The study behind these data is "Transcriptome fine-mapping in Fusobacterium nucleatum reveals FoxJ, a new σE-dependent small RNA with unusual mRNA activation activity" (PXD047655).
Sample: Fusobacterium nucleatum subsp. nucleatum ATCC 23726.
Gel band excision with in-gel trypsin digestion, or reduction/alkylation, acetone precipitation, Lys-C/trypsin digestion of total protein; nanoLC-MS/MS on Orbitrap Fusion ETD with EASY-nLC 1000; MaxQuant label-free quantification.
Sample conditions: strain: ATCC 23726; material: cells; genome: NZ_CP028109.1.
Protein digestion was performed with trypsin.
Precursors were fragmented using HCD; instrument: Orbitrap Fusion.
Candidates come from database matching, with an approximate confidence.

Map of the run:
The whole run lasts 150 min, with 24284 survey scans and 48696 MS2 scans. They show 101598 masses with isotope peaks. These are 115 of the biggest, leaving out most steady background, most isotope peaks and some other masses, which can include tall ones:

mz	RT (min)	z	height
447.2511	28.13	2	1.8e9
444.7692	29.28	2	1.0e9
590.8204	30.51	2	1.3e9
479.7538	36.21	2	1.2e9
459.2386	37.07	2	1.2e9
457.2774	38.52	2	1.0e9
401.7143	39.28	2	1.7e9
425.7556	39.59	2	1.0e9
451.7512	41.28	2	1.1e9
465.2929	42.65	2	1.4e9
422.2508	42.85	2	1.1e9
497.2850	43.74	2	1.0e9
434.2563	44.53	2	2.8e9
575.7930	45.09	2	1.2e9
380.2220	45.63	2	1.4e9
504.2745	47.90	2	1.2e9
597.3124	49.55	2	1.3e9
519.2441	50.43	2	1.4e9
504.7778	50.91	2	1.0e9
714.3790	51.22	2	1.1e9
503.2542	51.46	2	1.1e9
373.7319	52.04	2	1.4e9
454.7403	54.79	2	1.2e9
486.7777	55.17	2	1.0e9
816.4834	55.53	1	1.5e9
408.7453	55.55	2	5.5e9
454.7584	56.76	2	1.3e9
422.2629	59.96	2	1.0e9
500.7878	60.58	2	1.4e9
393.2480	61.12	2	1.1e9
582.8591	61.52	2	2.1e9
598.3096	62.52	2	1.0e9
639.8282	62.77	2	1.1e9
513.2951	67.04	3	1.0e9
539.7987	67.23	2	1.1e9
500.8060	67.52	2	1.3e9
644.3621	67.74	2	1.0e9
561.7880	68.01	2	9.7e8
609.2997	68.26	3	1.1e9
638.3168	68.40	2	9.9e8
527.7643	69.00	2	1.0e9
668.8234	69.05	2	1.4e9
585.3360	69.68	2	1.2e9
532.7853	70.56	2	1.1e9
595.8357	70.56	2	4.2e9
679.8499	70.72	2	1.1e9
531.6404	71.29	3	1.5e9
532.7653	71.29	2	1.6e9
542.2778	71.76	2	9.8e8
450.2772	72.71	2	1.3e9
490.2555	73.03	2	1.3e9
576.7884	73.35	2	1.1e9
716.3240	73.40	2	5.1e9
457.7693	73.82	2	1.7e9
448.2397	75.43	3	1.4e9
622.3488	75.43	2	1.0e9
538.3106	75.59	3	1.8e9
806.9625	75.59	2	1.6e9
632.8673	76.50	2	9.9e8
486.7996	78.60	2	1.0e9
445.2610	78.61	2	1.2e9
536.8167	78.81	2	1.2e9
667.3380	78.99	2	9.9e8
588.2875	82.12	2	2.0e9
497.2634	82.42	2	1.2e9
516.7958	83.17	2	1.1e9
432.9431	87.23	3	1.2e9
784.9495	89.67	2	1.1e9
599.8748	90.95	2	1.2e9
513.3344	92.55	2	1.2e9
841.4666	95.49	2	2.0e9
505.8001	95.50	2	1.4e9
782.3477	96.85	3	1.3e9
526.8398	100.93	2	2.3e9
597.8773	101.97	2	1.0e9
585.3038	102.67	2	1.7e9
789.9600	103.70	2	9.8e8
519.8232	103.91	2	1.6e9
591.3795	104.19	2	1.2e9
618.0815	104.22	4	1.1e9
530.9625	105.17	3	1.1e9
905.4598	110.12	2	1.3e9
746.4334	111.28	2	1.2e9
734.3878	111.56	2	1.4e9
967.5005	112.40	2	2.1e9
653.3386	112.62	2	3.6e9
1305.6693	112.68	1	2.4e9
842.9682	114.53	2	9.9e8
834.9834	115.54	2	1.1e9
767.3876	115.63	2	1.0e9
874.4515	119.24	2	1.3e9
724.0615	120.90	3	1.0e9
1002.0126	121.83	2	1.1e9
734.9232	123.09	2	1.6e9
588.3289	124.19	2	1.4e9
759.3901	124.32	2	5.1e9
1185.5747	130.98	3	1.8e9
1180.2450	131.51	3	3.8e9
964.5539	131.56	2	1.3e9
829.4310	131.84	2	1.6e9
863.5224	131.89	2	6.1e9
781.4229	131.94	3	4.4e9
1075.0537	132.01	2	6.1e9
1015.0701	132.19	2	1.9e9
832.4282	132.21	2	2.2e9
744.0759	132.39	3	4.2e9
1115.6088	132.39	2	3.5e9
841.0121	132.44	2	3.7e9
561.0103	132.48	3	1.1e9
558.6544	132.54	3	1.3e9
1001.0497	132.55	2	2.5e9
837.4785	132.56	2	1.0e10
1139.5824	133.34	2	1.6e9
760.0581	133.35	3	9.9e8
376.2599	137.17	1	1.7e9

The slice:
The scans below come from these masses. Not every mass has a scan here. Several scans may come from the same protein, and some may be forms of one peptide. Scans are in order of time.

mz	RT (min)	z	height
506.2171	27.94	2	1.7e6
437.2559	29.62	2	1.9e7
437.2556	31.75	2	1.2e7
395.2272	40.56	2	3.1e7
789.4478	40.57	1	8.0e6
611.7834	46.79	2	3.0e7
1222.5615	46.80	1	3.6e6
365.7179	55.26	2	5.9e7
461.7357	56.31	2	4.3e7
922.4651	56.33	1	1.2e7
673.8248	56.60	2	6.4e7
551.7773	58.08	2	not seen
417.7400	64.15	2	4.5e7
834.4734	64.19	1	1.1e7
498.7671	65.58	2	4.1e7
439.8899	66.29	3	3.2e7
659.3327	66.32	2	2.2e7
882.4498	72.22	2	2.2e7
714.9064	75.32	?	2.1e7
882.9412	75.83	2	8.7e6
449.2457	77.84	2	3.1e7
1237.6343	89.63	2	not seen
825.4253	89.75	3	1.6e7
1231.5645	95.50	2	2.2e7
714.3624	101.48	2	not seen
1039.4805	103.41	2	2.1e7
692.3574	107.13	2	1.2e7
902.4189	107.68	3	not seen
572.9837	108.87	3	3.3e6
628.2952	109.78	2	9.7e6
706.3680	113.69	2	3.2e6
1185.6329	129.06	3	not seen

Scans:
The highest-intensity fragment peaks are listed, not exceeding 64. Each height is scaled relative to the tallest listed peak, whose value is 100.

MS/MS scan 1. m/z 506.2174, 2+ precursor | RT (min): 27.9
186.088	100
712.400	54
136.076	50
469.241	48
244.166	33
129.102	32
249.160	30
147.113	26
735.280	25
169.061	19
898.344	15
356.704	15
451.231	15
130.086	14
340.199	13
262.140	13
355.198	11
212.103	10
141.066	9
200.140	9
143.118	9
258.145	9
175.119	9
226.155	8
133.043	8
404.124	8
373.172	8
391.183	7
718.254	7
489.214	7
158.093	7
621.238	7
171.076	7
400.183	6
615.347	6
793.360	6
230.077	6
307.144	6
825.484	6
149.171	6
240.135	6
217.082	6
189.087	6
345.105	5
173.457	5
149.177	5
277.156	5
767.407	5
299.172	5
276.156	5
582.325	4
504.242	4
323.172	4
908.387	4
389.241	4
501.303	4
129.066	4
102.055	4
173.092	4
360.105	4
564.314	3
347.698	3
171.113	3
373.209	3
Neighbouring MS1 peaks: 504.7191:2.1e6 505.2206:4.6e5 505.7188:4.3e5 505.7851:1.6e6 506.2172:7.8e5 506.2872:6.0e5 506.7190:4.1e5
Assignments: y1 147.113 | y2 262.140 | y3 391.183 | y5 621.238 | y6 735.280 | y7 898.344 | b2 277.156 | y1-H2O 129.102 | y1-NH3 130.086 | y3-H2O 373.172 | y6-NH3 718.254 | a2 249.160 | internal-NDD 345.105 | internal-DDE 360.105 | immonium E 102.055 | immonium Y 136.076
Possible sequences:
- LYNDDEDK | 99%
Source protein: Valine--tRNA ligase (valS, Q8RHK3)
Likely interfering peptide: ANLPNKEPK, charge 2, m/z 505.79; its peaks: b2 186.088 | y2 244.166 | b3 299.172 | y3 373.209 | y4 501.303 | y5 615.347 | y6 712.400 | b7 767.407 | y7 825.484

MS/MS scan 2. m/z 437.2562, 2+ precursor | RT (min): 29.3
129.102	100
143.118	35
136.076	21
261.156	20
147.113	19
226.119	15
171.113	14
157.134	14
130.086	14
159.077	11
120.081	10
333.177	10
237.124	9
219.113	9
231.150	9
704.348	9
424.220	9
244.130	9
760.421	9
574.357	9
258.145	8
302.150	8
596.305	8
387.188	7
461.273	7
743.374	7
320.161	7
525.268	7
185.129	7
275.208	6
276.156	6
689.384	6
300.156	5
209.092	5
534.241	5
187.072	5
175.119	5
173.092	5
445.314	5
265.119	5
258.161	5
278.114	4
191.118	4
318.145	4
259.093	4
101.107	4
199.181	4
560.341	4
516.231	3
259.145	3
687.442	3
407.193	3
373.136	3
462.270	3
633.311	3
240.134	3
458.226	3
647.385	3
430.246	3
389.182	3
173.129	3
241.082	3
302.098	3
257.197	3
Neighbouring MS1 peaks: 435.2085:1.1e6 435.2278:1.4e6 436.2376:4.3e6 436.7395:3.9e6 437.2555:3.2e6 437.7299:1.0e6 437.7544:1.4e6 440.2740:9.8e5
Assignments: y1 147.113 | y2 275.208 | y4 445.314 | y5 560.341 | y6 689.384 | y7 760.421 | b2 185.129 | y1-H2O 129.102 | y1-NH3 130.086 | y2-H2O 257.197 | a2 157.134 | immonium K 101.107
Possible sequences:
- LAEDGLKK | 90%
Source protein: Valine--tRNA ligase (valS, Q8RHK3)
Likely interfering peptide: DAIIKGEK, charge 2, m/z 437.26; its peaks: b2 187.072 | y2 276.156 | b3 300.156 | y3 333.177 | y4 461.273 | y5 574.357 | y6 687.442

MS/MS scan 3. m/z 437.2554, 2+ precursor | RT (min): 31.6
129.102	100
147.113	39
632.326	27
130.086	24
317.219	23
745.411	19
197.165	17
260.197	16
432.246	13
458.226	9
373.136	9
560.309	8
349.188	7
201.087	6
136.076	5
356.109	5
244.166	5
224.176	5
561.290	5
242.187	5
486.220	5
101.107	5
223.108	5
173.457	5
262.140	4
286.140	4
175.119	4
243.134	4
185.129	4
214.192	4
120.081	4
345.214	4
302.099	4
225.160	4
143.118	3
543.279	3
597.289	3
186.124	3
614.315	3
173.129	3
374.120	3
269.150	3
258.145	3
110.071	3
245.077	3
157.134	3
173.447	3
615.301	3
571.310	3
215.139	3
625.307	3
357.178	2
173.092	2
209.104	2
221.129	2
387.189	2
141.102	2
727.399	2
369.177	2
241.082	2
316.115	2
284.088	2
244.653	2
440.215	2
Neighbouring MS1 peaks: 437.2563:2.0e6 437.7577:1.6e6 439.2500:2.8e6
Assignments: y1 147.113 | y2 260.197 | y3 317.219 | y4 432.246 | y5 561.290 | y6 632.326 | y7 745.411 | b2 242.187 | b6 614.315 | b7 727.399 | y1-H2O 129.102 | y1-NH3 130.086 | y5-H2O 543.279 | y6-NH3 615.301 | b2-H2O 224.176 | b2-NH3 225.160 | b6-NH3 597.289 | a1 101.107 | a2 214.192 | internal-LA-CO 157.134 | internal-AE-CO 173.092 | internal-LA 185.129 | internal-AE 201.087 | internal-ED 245.077 | internal-EDG-H2O 284.088 | internal-DGL 286.140 | internal-EDG 302.099 | internal-AED 316.115 | internal-AEDG 373.136
Possible sequences:
- KLAEDGLK | 99%
Source protein: Valine--tRNA ligase (valS, Q8RHK3)

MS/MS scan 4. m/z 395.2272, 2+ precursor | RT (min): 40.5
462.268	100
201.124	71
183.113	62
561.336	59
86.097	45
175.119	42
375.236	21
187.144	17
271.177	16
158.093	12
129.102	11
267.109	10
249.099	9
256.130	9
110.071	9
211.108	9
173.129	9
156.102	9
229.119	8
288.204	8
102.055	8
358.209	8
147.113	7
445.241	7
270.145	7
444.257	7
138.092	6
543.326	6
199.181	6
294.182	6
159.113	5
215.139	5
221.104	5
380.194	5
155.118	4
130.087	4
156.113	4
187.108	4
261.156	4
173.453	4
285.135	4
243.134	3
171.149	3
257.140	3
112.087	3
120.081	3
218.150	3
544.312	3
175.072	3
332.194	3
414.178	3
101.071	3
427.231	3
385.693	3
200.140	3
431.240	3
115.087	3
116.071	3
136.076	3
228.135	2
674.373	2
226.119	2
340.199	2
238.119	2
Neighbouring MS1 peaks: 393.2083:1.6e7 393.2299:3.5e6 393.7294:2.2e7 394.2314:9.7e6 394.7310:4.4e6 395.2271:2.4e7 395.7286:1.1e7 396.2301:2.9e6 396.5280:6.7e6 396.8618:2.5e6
Assignments: y1 175.119 | y2 288.204 | y3 375.236 | y4 462.268 | y5 561.336 | b2 229.119 | y1-NH3 158.093 | y2-NH3 271.177 | y3-NH3 358.209 | y4-H2O 444.257 | y4-NH3 445.241 | y5-H2O 543.326 | y5-NH3 544.312 | b2-H2O 211.108 | a1 102.055 | a2 201.124 | internal-VS-CO 159.113 | internal-SS 175.072 | internal-VS 187.108 | immonium L/I 86.097 | immonium R-NH3 112.087
Possible sequences:
- EVVSSLR | 99%
Source protein: Valine--tRNA ligase (valS, Q8RHK3)

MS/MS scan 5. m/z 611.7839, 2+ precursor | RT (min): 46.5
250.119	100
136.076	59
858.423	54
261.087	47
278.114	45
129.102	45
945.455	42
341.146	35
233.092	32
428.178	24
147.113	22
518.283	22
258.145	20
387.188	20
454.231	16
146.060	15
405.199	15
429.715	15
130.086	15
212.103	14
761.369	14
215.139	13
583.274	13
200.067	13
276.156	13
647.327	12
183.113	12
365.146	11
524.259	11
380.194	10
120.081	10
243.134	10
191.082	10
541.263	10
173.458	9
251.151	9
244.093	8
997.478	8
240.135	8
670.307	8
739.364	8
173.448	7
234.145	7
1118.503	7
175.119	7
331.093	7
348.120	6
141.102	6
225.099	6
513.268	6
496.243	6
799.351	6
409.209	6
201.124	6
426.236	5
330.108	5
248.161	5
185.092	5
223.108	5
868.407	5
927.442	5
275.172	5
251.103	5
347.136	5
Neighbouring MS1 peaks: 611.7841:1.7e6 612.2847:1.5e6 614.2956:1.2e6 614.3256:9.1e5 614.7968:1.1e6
Assignments: y1 147.113 | y2 276.156 | y3 405.199 | y4 518.283 | y5 647.327 | y6 761.369 | y7 858.423 | y7^2 429.715 | y8 945.455 | b2 278.114 | b3 365.146 | y1-H2O 129.102 | y1-NH3 130.086 | y2-H2O 258.145 | y3-H2O 387.188 | y8-H2O 927.442 | b2-NH3 261.087 | b3-H2O 347.136 | b3-NH3 348.120 | a2 250.119 | internal-SP 185.092 | internal-PN 212.103 | internal-EI-CO 215.139 | internal-YS-CO 223.108 | internal-YS-H2O 233.092 | internal-EI 243.134 | internal-NE 244.093 | internal-YS 251.103 | internal-PNE 341.146 | internal-SPNE 428.178 | internal-PNEI 454.231 | internal-PNEIE 583.274 | immonium Y 136.076
Possible sequences:
- NYSPNEIEEK | 99%
Source protein: Valine--tRNA ligase (valS, Q8RHK3)

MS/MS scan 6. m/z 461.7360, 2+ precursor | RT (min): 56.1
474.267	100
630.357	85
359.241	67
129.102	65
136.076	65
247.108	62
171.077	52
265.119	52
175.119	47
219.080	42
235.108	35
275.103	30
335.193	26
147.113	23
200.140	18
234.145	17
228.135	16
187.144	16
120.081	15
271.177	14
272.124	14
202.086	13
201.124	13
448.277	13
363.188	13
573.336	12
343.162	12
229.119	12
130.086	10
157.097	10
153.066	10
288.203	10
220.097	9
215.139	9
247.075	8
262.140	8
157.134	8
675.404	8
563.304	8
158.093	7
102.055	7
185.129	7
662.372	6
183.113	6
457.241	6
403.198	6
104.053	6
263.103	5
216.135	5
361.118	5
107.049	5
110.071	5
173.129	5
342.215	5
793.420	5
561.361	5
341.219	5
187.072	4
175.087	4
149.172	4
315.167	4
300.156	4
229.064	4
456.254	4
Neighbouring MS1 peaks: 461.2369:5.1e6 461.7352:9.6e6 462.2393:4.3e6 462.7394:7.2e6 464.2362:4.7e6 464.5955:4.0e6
Assignments: y1 175.119 | y2 288.203 | y3 359.241 | y4 474.267 | y5 573.336 | y6 630.357 | y7 793.420 | y1-NH3 158.093 | y2-NH3 271.177 | y3-NH3 342.215 | y4-H2O 456.254 | y4-NH3 457.241 | b2-H2O 275.103 | a1 102.055 | a2 265.119 | internal-GV-CO 129.102 | internal-GV 157.097 | internal-AI-CO 157.134 | internal-AI 185.129 | internal-DA 187.072 | internal-GVD 272.124 | internal-DAI 300.156 | internal-GVDA 343.162 | immonium Y 136.076
Possible sequences:
- EYGVDAIR | 99%
Source protein: Valine--tRNA ligase (valS, Q8RHK3)

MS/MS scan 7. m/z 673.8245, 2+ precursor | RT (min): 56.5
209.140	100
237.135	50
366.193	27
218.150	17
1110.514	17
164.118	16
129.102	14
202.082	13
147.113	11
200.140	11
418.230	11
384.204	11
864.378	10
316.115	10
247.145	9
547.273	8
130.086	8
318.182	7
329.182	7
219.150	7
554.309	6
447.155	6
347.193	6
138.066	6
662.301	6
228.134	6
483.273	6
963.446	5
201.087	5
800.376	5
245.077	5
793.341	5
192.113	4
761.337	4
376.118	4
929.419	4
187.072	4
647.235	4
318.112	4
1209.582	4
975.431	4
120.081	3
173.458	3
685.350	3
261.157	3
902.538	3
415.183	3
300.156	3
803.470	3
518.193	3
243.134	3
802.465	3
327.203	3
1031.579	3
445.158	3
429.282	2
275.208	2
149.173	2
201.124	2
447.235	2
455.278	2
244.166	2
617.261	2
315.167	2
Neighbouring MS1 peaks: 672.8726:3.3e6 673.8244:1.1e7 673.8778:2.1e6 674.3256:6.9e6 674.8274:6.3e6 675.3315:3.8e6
Assignments: y1 147.113 | y2 218.150 | y3 347.193 | y4 418.230 | y5 547.273 | y6 662.301 | y7 793.341 | y8 864.378 | y9 963.446 | y10 1110.514 | y11 1209.582 | b2 237.135 | b3 384.204 | b4 483.273 | b5 554.309 | b6 685.350 | b7 800.376 | b8 929.419 | y1-H2O 129.102 | y1-NH3 130.086 | y2-H2O 200.140 | y2-NH3 201.124 | y3-H2O 329.182 | b3-H2O 366.193 | a2 209.140 | a4 455.278 | internal-EA 201.087 | internal-VF-CO 219.150 | internal-DE 245.077 | internal-VF 247.145 | internal-DEA 316.115 | internal-AMD 318.112 | internal-FVA 318.182 | internal-MDE 376.118 | internal-DEAE 445.158 | internal-AMDE 447.155 | immonium F 120.081
Possible sequences:
- HVFVAMDEAEAK | 99%
Source protein: Valine--tRNA ligase (valS, Q8RHK3)

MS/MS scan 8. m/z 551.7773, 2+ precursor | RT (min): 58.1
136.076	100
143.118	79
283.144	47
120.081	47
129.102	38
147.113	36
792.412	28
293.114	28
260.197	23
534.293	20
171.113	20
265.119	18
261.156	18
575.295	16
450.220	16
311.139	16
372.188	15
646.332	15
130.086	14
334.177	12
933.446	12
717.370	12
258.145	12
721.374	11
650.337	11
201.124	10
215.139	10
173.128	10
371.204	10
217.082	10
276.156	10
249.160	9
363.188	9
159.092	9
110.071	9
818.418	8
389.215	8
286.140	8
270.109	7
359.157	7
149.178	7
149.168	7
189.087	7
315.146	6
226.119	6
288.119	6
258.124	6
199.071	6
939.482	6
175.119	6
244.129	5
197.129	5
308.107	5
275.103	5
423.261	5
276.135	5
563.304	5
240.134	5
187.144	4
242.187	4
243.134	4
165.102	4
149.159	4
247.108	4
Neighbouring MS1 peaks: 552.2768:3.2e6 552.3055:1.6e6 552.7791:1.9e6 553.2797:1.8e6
Assignments: y1 147.113 | y2 276.156 | y3 363.188 | y4 450.220 | y5 563.304 | y6 650.337 | y7 721.374 | y8 792.412 | y9 939.482 | b2 311.139 | y1-H2O 129.102 | y1-NH3 130.086 | y2-H2O 258.145 | a2 283.144 | immonium F 120.081 | immonium Y 136.076
Possible sequences:
- YFAASLSSEK | 99%
Source protein: Valine--tRNA ligase (valS, Q8RHK3)

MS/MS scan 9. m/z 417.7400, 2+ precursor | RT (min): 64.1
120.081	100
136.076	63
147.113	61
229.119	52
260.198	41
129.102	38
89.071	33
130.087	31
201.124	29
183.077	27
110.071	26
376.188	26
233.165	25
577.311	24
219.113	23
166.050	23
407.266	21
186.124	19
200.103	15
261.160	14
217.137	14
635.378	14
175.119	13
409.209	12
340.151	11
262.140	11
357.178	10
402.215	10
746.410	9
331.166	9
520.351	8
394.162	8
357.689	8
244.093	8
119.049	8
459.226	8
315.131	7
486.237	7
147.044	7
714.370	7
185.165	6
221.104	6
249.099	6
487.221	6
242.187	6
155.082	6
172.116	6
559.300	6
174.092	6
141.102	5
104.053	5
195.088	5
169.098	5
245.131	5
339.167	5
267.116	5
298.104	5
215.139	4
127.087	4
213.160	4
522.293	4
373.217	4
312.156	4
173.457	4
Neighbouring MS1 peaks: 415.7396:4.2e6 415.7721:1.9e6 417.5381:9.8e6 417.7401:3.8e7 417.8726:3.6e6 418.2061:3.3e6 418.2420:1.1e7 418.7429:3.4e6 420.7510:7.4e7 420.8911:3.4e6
Assignments: y1 147.113 | y2 260.198 | y3 407.266 | y4 520.351 | y5 635.378 | b2 200.103 | b3 315.131 | y1-H2O 129.102 | y1-NH3 130.087 | y2-H2O 242.187 | y6-NH3 746.410 | y6-H2O^2 373.217 | b2-NH3 183.077 | b3-NH3 298.104 | internal-QDL 357.178 | internal-DLF 376.188 | immonium F 120.081
Possible sequences:
- AQDLFIK | 99%
Source protein: Valine--tRNA ligase (valS, Q8RHK3)

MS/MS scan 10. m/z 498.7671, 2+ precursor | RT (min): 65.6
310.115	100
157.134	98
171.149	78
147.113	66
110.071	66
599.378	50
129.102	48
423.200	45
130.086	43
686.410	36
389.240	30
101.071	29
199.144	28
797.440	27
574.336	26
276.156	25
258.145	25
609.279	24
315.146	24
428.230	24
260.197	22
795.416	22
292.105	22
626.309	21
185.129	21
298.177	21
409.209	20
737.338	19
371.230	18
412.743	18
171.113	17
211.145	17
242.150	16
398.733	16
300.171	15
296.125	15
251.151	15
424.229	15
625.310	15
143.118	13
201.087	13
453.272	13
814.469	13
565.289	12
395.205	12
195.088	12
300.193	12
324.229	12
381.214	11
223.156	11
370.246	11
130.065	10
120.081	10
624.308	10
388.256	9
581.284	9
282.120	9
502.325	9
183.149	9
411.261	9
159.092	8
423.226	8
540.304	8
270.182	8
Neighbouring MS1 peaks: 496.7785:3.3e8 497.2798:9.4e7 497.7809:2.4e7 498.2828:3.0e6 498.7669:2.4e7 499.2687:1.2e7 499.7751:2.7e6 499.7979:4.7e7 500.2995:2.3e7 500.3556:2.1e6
Assignments: y1 147.113 | y2 260.197 | y3 388.256 | y4 574.336 | y6^2 412.743 | b3 310.115 | b4 423.200 | b5 609.279 | b6 737.338 | y1-H2O 129.102 | y1-NH3 130.086 | y3-H2O 370.246 | y3-NH3 371.230 | b3-H2O 292.105 | a3 282.120 | a4 395.205 | a5 581.284 | internal-LWQ 428.230 | internal-HLWQ 565.289 | immonium Q 101.071 | immonium H 110.071 | immonium W 159.092
Possible sequences:
- DGHLWQIK | 99%
Source protein: Valine--tRNA ligase (valS, Q8RHK3)

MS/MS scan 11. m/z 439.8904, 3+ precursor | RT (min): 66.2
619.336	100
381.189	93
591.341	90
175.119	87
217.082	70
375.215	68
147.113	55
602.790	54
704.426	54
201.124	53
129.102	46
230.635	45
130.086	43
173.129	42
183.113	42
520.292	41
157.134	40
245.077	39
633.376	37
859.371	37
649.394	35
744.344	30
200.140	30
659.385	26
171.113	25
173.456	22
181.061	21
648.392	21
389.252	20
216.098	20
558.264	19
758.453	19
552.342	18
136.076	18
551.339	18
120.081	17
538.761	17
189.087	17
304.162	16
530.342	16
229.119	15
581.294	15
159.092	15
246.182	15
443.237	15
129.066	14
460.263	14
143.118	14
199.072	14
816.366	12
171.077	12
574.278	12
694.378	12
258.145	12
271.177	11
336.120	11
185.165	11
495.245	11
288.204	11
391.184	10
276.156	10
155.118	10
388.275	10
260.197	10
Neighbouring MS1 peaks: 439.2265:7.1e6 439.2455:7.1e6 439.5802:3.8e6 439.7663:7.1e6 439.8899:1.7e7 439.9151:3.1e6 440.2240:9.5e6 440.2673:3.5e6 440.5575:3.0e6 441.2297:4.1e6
Assignments: y1 175.119 | y2 304.162 | y3 460.263 | y3^2 230.635 | y5^2 381.189 | y7^2 495.245 | y8^2 538.761 | y9^2 574.278 | y10^2 602.790 | b2 171.113 | y3-NH3 443.237 | y4-NH3 558.264 | y5-NH3 744.344 | y6-NH3 859.371 | a2 143.118 | internal-GAS 216.098 | immonium W 159.092
Possible sequences:
- LGASLDWDRER | 99%
Source protein: Valine--tRNA ligase (valS, Q8RHK3)

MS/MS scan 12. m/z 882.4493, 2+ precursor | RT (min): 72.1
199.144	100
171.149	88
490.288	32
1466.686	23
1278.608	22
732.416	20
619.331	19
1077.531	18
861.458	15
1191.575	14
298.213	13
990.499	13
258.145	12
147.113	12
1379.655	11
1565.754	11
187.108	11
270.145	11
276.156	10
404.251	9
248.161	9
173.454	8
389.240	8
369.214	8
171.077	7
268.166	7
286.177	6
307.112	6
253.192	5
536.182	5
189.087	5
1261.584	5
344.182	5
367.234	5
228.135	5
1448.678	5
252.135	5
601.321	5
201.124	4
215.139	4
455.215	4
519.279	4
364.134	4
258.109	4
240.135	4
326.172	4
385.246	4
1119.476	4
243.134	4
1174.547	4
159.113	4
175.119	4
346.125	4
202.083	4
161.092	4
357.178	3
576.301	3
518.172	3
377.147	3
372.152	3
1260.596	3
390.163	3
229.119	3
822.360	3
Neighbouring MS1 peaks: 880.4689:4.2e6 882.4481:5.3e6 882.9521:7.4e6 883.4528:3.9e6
Assignments: y1 147.113 | y2 276.156 | y3 389.240 | y4 490.288 | y5 619.331 | y6 732.416 | y7 861.458 | y8 990.499 | y9 1077.531 | y10 1191.575 | y11 1278.608 | y12 1379.655 | y13 1466.686 | y14 1565.754 | b2 199.144 | b3 298.213 | b4 385.246 | y2-H2O 258.145 | y5-H2O 601.321 | y10-NH3 1174.547 | y11-H2O 1260.596 | y11-NH3 1261.584 | y13-H2O 1448.678 | b4-H2O 367.234 | a2 171.149 | internal-VS-CO 159.113 | internal-ST-CO 161.092 | internal-ST-H2O 171.077 | internal-VS 187.108 | internal-ST 189.087 | internal-SN 202.083 | internal-TL 215.139 | internal-EL 243.134 | internal-VVS-H2O 268.166 | internal-VVS 286.177 | internal-LET-H2O 326.172 | internal-LET 344.182 | internal-SEE 346.125 | internal-STSN 390.163
Possible sequences:
- VVVSTSNSEELETLEK | 99%
Source protein: Valine--tRNA ligase (valS, Q8RHK3)

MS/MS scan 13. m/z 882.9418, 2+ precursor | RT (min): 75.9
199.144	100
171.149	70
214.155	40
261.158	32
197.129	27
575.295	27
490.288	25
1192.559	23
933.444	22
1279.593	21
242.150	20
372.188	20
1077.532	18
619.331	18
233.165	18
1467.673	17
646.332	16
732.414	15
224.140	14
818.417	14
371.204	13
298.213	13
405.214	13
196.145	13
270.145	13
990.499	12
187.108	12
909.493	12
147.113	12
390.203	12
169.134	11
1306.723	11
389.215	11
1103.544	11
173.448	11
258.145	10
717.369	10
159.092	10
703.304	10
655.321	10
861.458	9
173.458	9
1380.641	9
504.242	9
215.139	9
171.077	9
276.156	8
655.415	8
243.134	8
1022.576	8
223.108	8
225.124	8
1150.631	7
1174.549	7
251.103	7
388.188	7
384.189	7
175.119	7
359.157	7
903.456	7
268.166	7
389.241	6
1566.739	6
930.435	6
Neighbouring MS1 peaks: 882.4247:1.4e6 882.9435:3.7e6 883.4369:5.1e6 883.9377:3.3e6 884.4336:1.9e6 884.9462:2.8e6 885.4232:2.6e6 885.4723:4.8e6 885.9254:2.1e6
Compared with scan 12, this peptide measures about 0.98 Da heavier. The peaks in common include that scan's y2, y3, y4, y5, y6, y7, y8 and y9. Moved by the same mass: that scan's y10 to 1192.559, y11 to 1279.593, y12 to 1380.641, y13 to 1467.673, y14 to 1566.739.
Assignments: y1 147.113 | y2 276.156 | y3 389.241 | y4 490.288 | y5 619.331 | y6 732.414 | y7 861.458 | y8 990.499 | y9 1077.532 | y10 1192.559 | y11 1279.593 | y12 1380.641 | y13 1467.673 | y14 1566.739 | b2 199.144 | b3 298.213 | y2-H2O 258.145 | y10-H2O 1174.549 | a2 171.149 | internal-VS 187.108 | internal-TL-H2O 197.129 | internal-TL 215.139 | internal-EL-H2O 225.124 | internal-EL 243.134
Possible sequences:
- VVVSTSN[Deamidated]SEELETLEK | 99%
Source protein: Valine--tRNA ligase (valS, Q8RHK3)

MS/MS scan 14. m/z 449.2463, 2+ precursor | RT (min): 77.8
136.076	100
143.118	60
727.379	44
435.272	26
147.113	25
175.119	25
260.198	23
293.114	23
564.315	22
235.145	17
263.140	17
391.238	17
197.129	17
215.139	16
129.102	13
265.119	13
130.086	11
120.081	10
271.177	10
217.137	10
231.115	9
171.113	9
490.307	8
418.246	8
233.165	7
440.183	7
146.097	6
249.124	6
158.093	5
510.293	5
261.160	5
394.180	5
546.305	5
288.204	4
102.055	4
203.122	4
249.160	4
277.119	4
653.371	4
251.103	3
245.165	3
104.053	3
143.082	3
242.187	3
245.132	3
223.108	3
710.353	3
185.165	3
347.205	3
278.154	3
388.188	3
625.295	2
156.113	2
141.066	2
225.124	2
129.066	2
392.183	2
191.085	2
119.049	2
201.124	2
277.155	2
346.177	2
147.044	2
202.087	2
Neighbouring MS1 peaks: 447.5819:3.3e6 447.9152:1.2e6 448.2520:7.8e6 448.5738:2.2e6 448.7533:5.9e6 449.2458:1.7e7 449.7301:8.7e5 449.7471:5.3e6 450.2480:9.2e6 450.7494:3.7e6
Assignments: y1 175.119 | y2 288.204 | y3 435.272 | y4 564.315 | y5 727.379 | b2 171.113 | y1-NH3 158.093 | y2-NH3 271.177 | y3-NH3 418.246 | y4-H2O 546.305 | y5-NH3 710.353 | a2 143.118 | internal-FL-CO 233.165 | internal-VY-CO 235.145 | internal-EF-CO 249.124 | internal-FL 261.160 | internal-VY 263.140 | internal-YE-CO 265.119 | internal-EF 277.119 | internal-YE 293.114 | internal-VYE 392.183 | internal-YEF 440.183 | immonium E 102.055 | immonium F 120.081 | immonium Y 136.076
Possible sequences:
- AVYEFLR | 99%
Source protein: Valine--tRNA ligase (valS, Q8RHK3)

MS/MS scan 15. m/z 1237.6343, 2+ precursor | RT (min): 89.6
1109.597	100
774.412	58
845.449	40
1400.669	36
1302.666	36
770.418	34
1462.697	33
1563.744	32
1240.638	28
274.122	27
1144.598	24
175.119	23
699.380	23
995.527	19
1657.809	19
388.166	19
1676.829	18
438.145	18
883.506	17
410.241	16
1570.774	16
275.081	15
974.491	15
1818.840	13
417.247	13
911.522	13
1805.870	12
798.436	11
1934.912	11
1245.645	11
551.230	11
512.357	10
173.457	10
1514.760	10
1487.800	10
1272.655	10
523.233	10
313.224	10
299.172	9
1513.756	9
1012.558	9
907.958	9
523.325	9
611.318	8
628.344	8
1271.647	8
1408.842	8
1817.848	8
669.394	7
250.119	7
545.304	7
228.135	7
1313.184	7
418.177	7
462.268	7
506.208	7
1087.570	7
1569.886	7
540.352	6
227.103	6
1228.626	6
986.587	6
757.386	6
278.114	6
Assignments: y1 175.119 | y4 462.268 | y7 774.412 | y8 845.449 | y9 974.491 | y10 1087.570 | y11 1144.598 | y12 1245.645 | y13 1302.666 | y14 1462.697 | y15 1563.744 | y16 1676.829 | y17 1805.870 | y18 1934.912 | b3 313.224 | b5 540.352 | b6 669.394 | b7 798.436 | b8 911.522 | y7-NH3 757.386 | b4-NH3 410.241 | b5-NH3 523.325 | a5 512.357 | parent-H2O^2 1228.626 | internal-NL 228.135 | internal-LAN 299.172
Possible sequences:
- KLANLEELTC[Carbamidomethyl]GTGLEAPSQSSLR | 99%
Source protein: a variant or close relative of Valine--tRNA ligase (valS, Q8RHK3)

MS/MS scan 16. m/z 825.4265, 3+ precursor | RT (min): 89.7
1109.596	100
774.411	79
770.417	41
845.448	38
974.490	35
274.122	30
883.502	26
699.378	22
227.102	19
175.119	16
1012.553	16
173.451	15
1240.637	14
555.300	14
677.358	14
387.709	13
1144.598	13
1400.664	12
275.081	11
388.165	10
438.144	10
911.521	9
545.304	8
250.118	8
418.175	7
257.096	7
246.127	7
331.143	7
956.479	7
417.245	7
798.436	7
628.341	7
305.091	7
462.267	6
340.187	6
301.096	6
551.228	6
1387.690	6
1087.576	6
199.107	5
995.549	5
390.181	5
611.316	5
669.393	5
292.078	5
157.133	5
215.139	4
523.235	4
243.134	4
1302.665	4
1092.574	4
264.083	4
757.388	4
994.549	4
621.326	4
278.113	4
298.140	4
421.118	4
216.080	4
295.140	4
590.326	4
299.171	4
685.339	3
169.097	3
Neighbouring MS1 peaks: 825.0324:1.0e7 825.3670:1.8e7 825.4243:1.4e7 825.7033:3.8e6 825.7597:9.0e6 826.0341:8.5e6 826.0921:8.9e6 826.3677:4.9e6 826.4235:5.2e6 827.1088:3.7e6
The same neutral mass as scan 15, in a different charge state and at about the same time. The peaks in common include scan 15's y1, y4, y7, y8, y9, y10, y11 and y13.
Assignments: y1 175.119 | y4 462.267 | y5 590.326 | y6 677.358 | y7 774.411 | y7^2 387.709 | y8 845.448 | y9 974.490 | y10 1087.576 | y11 1144.598 | y13 1302.665 | b6 669.393 | b7 798.436 | b8 911.521 | b13 1387.690 | y7-NH3 757.388 | y9-H2O 956.479 | b9-H2O 994.549 | b9-NH3 995.549 | b13-H2O^2 685.339 | internal-EAP 298.140 | internal-LAN 299.171
Possible sequences:
- KLANLEELTC[Carbamidomethyl]GTGLEAPSQSSLR | 99%
Source protein: a variant or close relative of Valine--tRNA ligase (valS, Q8RHK3)

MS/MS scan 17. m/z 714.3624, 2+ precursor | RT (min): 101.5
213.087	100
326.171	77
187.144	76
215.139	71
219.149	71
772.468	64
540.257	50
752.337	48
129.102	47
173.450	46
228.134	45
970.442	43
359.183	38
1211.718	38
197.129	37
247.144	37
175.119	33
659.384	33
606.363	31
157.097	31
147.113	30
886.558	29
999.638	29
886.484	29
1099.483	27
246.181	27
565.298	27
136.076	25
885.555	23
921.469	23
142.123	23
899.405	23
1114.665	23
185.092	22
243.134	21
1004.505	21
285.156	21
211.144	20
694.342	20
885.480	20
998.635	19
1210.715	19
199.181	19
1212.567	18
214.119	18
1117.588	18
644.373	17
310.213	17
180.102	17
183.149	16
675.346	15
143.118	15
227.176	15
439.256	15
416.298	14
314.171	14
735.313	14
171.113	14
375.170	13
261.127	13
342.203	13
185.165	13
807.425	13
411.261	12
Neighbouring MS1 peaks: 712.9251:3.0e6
Assignments: y1 147.113 | y2 246.181 | y5 565.298 | y6 694.342 | y7 807.425 | y8 921.469 | b2 247.144 | y1-H2O 129.102 | y9-CH4SO 1004.505 | y10-CH4SO 1117.588 | a2 219.149
Possible sequences:
- FVIM[Oxidation]NLEGFDVK | 90%
Source protein: a variant or close relative of Valine--tRNA ligase (valS, Q8RHK3)
Likely interfering peptide: LTPDLILNELRK, charge 2, m/z 712.93; its peaks: b2 215.139 | y3 416.298 | y5 659.384 | y6 772.468 | y7 885.555 | y8 998.635 | y10 1210.715

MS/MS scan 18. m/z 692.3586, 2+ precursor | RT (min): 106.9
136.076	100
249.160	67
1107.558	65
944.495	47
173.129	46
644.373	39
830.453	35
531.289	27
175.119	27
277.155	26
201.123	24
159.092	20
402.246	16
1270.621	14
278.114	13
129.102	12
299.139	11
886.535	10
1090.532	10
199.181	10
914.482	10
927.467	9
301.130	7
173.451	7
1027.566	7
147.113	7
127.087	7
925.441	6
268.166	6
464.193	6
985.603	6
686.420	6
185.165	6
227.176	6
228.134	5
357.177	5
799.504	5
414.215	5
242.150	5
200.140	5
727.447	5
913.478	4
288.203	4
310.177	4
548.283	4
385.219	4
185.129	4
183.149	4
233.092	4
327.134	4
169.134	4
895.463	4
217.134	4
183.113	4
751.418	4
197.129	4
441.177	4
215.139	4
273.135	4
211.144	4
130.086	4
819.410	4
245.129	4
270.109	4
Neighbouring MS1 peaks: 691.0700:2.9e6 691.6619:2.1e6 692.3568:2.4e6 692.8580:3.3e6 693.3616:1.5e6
Assignments: y1 175.119 | y2 288.203 | y3 402.246 | y4 531.289 | y5 644.373 | y6 830.453 | y7 944.495 | y8 1107.558 | y9 1270.621 | b2 277.155 | y3-NH3 385.219 | y7-NH3 927.467 | y8-NH3 1090.532 | a2 249.160 | internal-NI-CO 200.140 | internal-NI 228.134 | internal-NW-CO 273.135 | internal-YN 278.114 | internal-YY-CO 299.139 | internal-NW 301.130 | internal-YY 327.134 | internal-LEN 357.177 | internal-NWL 414.215 | internal-YYN 441.177 | internal-YNW 464.193 | immonium Y 136.076 | immonium W 159.092
Possible sequences:
- IYYNWLENIR | 99%
Source protein: Valine--tRNA ligase (valS, Q8RHK3)

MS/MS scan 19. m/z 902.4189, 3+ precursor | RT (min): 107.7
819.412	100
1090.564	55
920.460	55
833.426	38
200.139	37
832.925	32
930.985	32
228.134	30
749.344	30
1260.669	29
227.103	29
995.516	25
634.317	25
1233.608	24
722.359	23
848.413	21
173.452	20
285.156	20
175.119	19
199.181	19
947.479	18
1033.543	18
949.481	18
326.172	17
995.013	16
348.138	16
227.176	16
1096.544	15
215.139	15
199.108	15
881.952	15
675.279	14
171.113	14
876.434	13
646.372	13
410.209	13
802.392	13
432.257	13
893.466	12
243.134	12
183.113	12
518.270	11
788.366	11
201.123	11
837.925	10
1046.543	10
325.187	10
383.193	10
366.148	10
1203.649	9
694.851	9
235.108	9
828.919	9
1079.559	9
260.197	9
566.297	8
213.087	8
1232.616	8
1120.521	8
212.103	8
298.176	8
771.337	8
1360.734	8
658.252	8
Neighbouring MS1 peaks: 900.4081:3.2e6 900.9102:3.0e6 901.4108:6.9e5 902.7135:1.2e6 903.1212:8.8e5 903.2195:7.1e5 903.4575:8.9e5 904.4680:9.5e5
Assignments: y1 175.119 | y6 646.372 | y9 949.481 | y10 1096.544 | y11 1233.608 | b2 235.108 | b3 366.148 | b3-H2O 348.138
Possible sequences:
- FSMIYN[Deamidated]TSQGQDVHFSTDLLGMGR | 40%
- FSMIYNTSQGQDVHFSTDLLGMGR with an M+1 precursor | 30%
- FSMIYNTSQGQ[Deamidated]DVHFSTDLLGMGR | 10%
- FSMIYNTSQ[Deamidated]GQDVHFSTDLLGMGR | 10%
Source protein: Valine--tRNA ligase (valS, Q8RHK3)

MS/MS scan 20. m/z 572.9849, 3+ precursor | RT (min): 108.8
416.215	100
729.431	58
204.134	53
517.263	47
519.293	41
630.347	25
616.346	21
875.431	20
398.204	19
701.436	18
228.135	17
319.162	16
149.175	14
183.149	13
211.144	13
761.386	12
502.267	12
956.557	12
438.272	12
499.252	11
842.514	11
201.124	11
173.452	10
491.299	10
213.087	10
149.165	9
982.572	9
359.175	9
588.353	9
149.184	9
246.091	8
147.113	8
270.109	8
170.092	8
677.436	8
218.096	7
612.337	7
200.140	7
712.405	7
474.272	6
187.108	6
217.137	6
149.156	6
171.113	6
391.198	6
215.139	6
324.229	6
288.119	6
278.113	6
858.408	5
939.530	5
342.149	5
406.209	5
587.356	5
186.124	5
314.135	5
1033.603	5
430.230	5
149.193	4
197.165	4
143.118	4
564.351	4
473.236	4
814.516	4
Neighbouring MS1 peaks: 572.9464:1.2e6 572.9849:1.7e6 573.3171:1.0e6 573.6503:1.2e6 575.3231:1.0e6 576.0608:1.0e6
Assignments: y1 147.113 | y2 204.134 | y3 319.162 | y4 416.215 | y5 517.263 | y6 630.347 | y7 761.386 | y8 875.431 | b3 406.209 | b4 519.293 | b5 616.346 | b6 729.431 | b7 842.514 | b8 956.557 | y2-H2O 186.124 | y2-NH3 187.108 | y4-H2O 398.204 | y5-H2O 499.252 | y6-H2O 612.337 | y8-NH3 858.408 | b4-NH3 502.267 | b6-NH3 712.405 | b8-NH3 939.530 | a4 491.299 | a5 588.353 | a6 701.436 | a7 814.516 | internal-LP-CO 183.149 | internal-NL-CO 200.140 | internal-LP 211.144 | internal-PD 213.087 | internal-LT 215.139 | internal-NM-CO 218.096 | internal-NL 228.135 | internal-NM 246.091 | internal-PDG 270.109 | internal-YN 278.113 | internal-TPD 314.135 | internal-LPI 324.229 | internal-INM 359.175 | internal-YNL 391.198 | internal-NLPI 438.272
Possible sequences:
- KYNLPIINMLTPDGK | 99%
Source protein: Valine--tRNA ligase (valS, Q8RHK3)

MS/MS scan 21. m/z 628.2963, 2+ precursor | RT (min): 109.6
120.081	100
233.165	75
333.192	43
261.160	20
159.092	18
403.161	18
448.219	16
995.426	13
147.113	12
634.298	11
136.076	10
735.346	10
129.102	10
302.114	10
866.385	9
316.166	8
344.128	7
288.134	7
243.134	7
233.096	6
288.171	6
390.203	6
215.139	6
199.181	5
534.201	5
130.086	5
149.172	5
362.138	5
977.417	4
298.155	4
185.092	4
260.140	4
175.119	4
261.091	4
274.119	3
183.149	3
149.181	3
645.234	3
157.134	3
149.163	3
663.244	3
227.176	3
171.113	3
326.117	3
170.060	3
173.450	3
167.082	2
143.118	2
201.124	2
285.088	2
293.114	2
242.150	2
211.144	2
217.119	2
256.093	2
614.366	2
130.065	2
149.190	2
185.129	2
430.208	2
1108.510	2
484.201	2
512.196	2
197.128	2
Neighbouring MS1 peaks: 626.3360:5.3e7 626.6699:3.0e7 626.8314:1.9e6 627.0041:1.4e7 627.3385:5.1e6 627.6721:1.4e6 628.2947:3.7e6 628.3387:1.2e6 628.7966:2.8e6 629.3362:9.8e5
Assignments: y1 147.113 | y2 333.192 | y3 448.219 | y4 634.298 | y5 735.346 | y6 866.385 | y7 995.426 | y8 1108.510 | b2 261.160 | b3 390.203 | y1-H2O 129.102 | y1-NH3 130.086 | y2-NH3 316.166 | y3-H2O 430.208 | y7-H2O 977.417 | a2 233.165 | internal-LE-CO 215.139 | internal-MT 233.096 | internal-LE 243.134 | internal-TW-CO 260.140 | internal-EM 261.091 | internal-WD-CO 274.119 | internal-TW 288.134 | internal-WD 302.114 | internal-EMT-H2O 344.128 | internal-EMT 362.138 | internal-TWD 403.161 | internal-MTWD 534.201 | immonium F 120.081 | immonium W 159.092
Possible sequences:
- FLEMTWDWK | 50%
- FIEMTWDWK | 50%
Source protein: Valine--tRNA ligase (valS, Q8RHK3)

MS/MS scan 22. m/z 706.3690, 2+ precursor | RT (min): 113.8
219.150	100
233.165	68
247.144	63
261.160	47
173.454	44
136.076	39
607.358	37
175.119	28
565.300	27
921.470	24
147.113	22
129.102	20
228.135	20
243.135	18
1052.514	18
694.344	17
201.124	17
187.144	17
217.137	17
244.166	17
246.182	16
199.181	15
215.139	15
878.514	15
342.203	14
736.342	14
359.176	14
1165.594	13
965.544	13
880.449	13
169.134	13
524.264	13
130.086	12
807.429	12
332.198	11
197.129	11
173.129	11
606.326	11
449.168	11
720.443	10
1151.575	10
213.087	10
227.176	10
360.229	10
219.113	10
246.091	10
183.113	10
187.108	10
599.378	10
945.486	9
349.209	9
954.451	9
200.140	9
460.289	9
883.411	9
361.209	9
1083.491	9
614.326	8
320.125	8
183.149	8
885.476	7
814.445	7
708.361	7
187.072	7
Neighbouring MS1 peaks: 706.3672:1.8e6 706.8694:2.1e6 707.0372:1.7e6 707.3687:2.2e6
Relative to scan 17, this peptide measures about 15.99 Da lighter. Shared peaks include scan 17's b2, y1, y2, y5, y6, y7 and y8.
Assignments: y1 147.113 | y2 246.182 | y3 361.209 | y5 565.300 | y6 694.344 | y7 807.429 | y8 921.470 | y9 1052.514 | y10 1165.594 | b2 247.144 | b3 360.229 | y1-H2O 129.102 | y1-NH3 130.086 | a2 219.150 | internal-GFD 320.125 | internal-IMN 359.176 | internal-EGFD 449.168
Possible sequences:
- FVIMNLEGFDVK | 99%
Source protein: a variant or close relative of Valine--tRNA ligase (valS, Q8RHK3)

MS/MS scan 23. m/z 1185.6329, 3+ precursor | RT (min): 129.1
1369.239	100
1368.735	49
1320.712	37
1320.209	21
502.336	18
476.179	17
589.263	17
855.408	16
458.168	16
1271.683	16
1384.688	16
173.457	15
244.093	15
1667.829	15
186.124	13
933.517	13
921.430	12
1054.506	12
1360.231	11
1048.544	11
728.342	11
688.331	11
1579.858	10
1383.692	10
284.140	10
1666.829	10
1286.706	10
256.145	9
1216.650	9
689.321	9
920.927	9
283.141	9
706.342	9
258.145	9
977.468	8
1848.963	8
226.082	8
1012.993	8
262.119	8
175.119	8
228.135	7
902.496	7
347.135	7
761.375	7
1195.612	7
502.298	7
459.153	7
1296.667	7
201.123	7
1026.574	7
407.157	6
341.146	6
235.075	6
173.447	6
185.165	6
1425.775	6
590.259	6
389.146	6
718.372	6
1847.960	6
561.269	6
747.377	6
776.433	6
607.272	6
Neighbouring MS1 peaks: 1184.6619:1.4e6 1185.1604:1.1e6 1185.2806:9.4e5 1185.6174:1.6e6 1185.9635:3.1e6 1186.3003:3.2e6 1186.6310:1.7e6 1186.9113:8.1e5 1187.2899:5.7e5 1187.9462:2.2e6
Assignments: y1 175.119 | y4 502.336 | y11 1286.706 | y14 1579.858 | y16 1847.960 | y23^2 1271.683 | y24^2 1320.209 | y25^2 1368.735 | b2 244.093 | b3 407.157 | b5 607.272 | b6 706.342 | y25-NH3^2 1360.231 | b2-H2O 226.082 | b3-H2O 389.146 | b4-H2O 476.179 | b5-H2O 589.263 | b6-H2O 688.331 | b6-NH3 689.321 | b24-H2O^2 1296.667 | internal-VTG 258.145 | y24^2 iso1 1320.712 | y25^2 iso1 1369.239 | y16 iso1 1848.963
Possible sequences:
- ENYSIVIPPPNVTGILHMGHVLNNSIQDTLIR | 90%
Source protein: Valine--tRNA ligase (valS, Q8RHK3)

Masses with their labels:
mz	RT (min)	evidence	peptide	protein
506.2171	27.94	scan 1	LYNDDEDK	valS
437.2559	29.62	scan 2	LAEDGLKK	valS
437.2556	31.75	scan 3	KLAEDGLK	valS
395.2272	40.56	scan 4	EVVSSLR	valS
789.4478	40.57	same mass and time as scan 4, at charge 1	EVVSSLR	valS
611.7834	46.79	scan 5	NYSPNEIEEK	valS
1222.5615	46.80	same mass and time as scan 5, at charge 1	NYSPNEIEEK	valS
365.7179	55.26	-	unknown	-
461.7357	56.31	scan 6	EYGVDAIR	valS
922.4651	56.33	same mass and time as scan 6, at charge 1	EYGVDAIR	valS
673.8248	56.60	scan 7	HVFVAMDEAEAK	valS
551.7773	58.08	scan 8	YFAASLSSEK	valS
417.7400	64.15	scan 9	AQDLFIK	valS
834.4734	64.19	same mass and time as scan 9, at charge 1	AQDLFIK	valS
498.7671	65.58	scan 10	DGHLWQIK	valS
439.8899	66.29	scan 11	LGASLDWDRER	valS
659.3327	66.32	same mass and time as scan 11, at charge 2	LGASLDWDRER	valS
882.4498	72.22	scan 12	VVVSTSNSEELETLEK	valS
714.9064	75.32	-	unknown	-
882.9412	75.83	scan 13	VVVSTSN[Deamidated]SEELETLEK	valS
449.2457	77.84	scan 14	AVYEFLR	valS
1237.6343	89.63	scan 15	KLANLEELTC[Carbamidomethyl]GTGLEAPSQSSLR	a variant or close relative of valS
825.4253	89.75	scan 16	KLANLEELTC[Carbamidomethyl]GTGLEAPSQSSLR	a variant or close relative of valS
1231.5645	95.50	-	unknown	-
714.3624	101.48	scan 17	FVIM[Oxidation]NLEGFDVK	a variant or close relative of valS
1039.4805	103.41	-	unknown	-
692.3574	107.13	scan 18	IYYNWLENIR	valS
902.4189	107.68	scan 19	FSMIYN[Deamidated]TSQGQDVHFSTDLLGMGR (uncertain)	valS
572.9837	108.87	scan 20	KYNLPIINMLTPDGK	valS
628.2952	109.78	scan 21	FLEMTWDWK (I or L uncertain)	valS
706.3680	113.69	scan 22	FVIMNLEGFDVK	a variant or close relative of valS
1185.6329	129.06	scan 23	ENYSIVIPPPNVTGILHMGHVLNNSIQDTLIR	valS

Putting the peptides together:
- Scans 1, 2, 3, 4, 5, 6, 7, 8, 9, 10, 11, 12, 13, 14, 15, 16, 17, 18, 19, 20, 21, 22 and 23: 20 peptides of Valine--tRNA ligase (valS, Q8RHK3) or of its close relatives.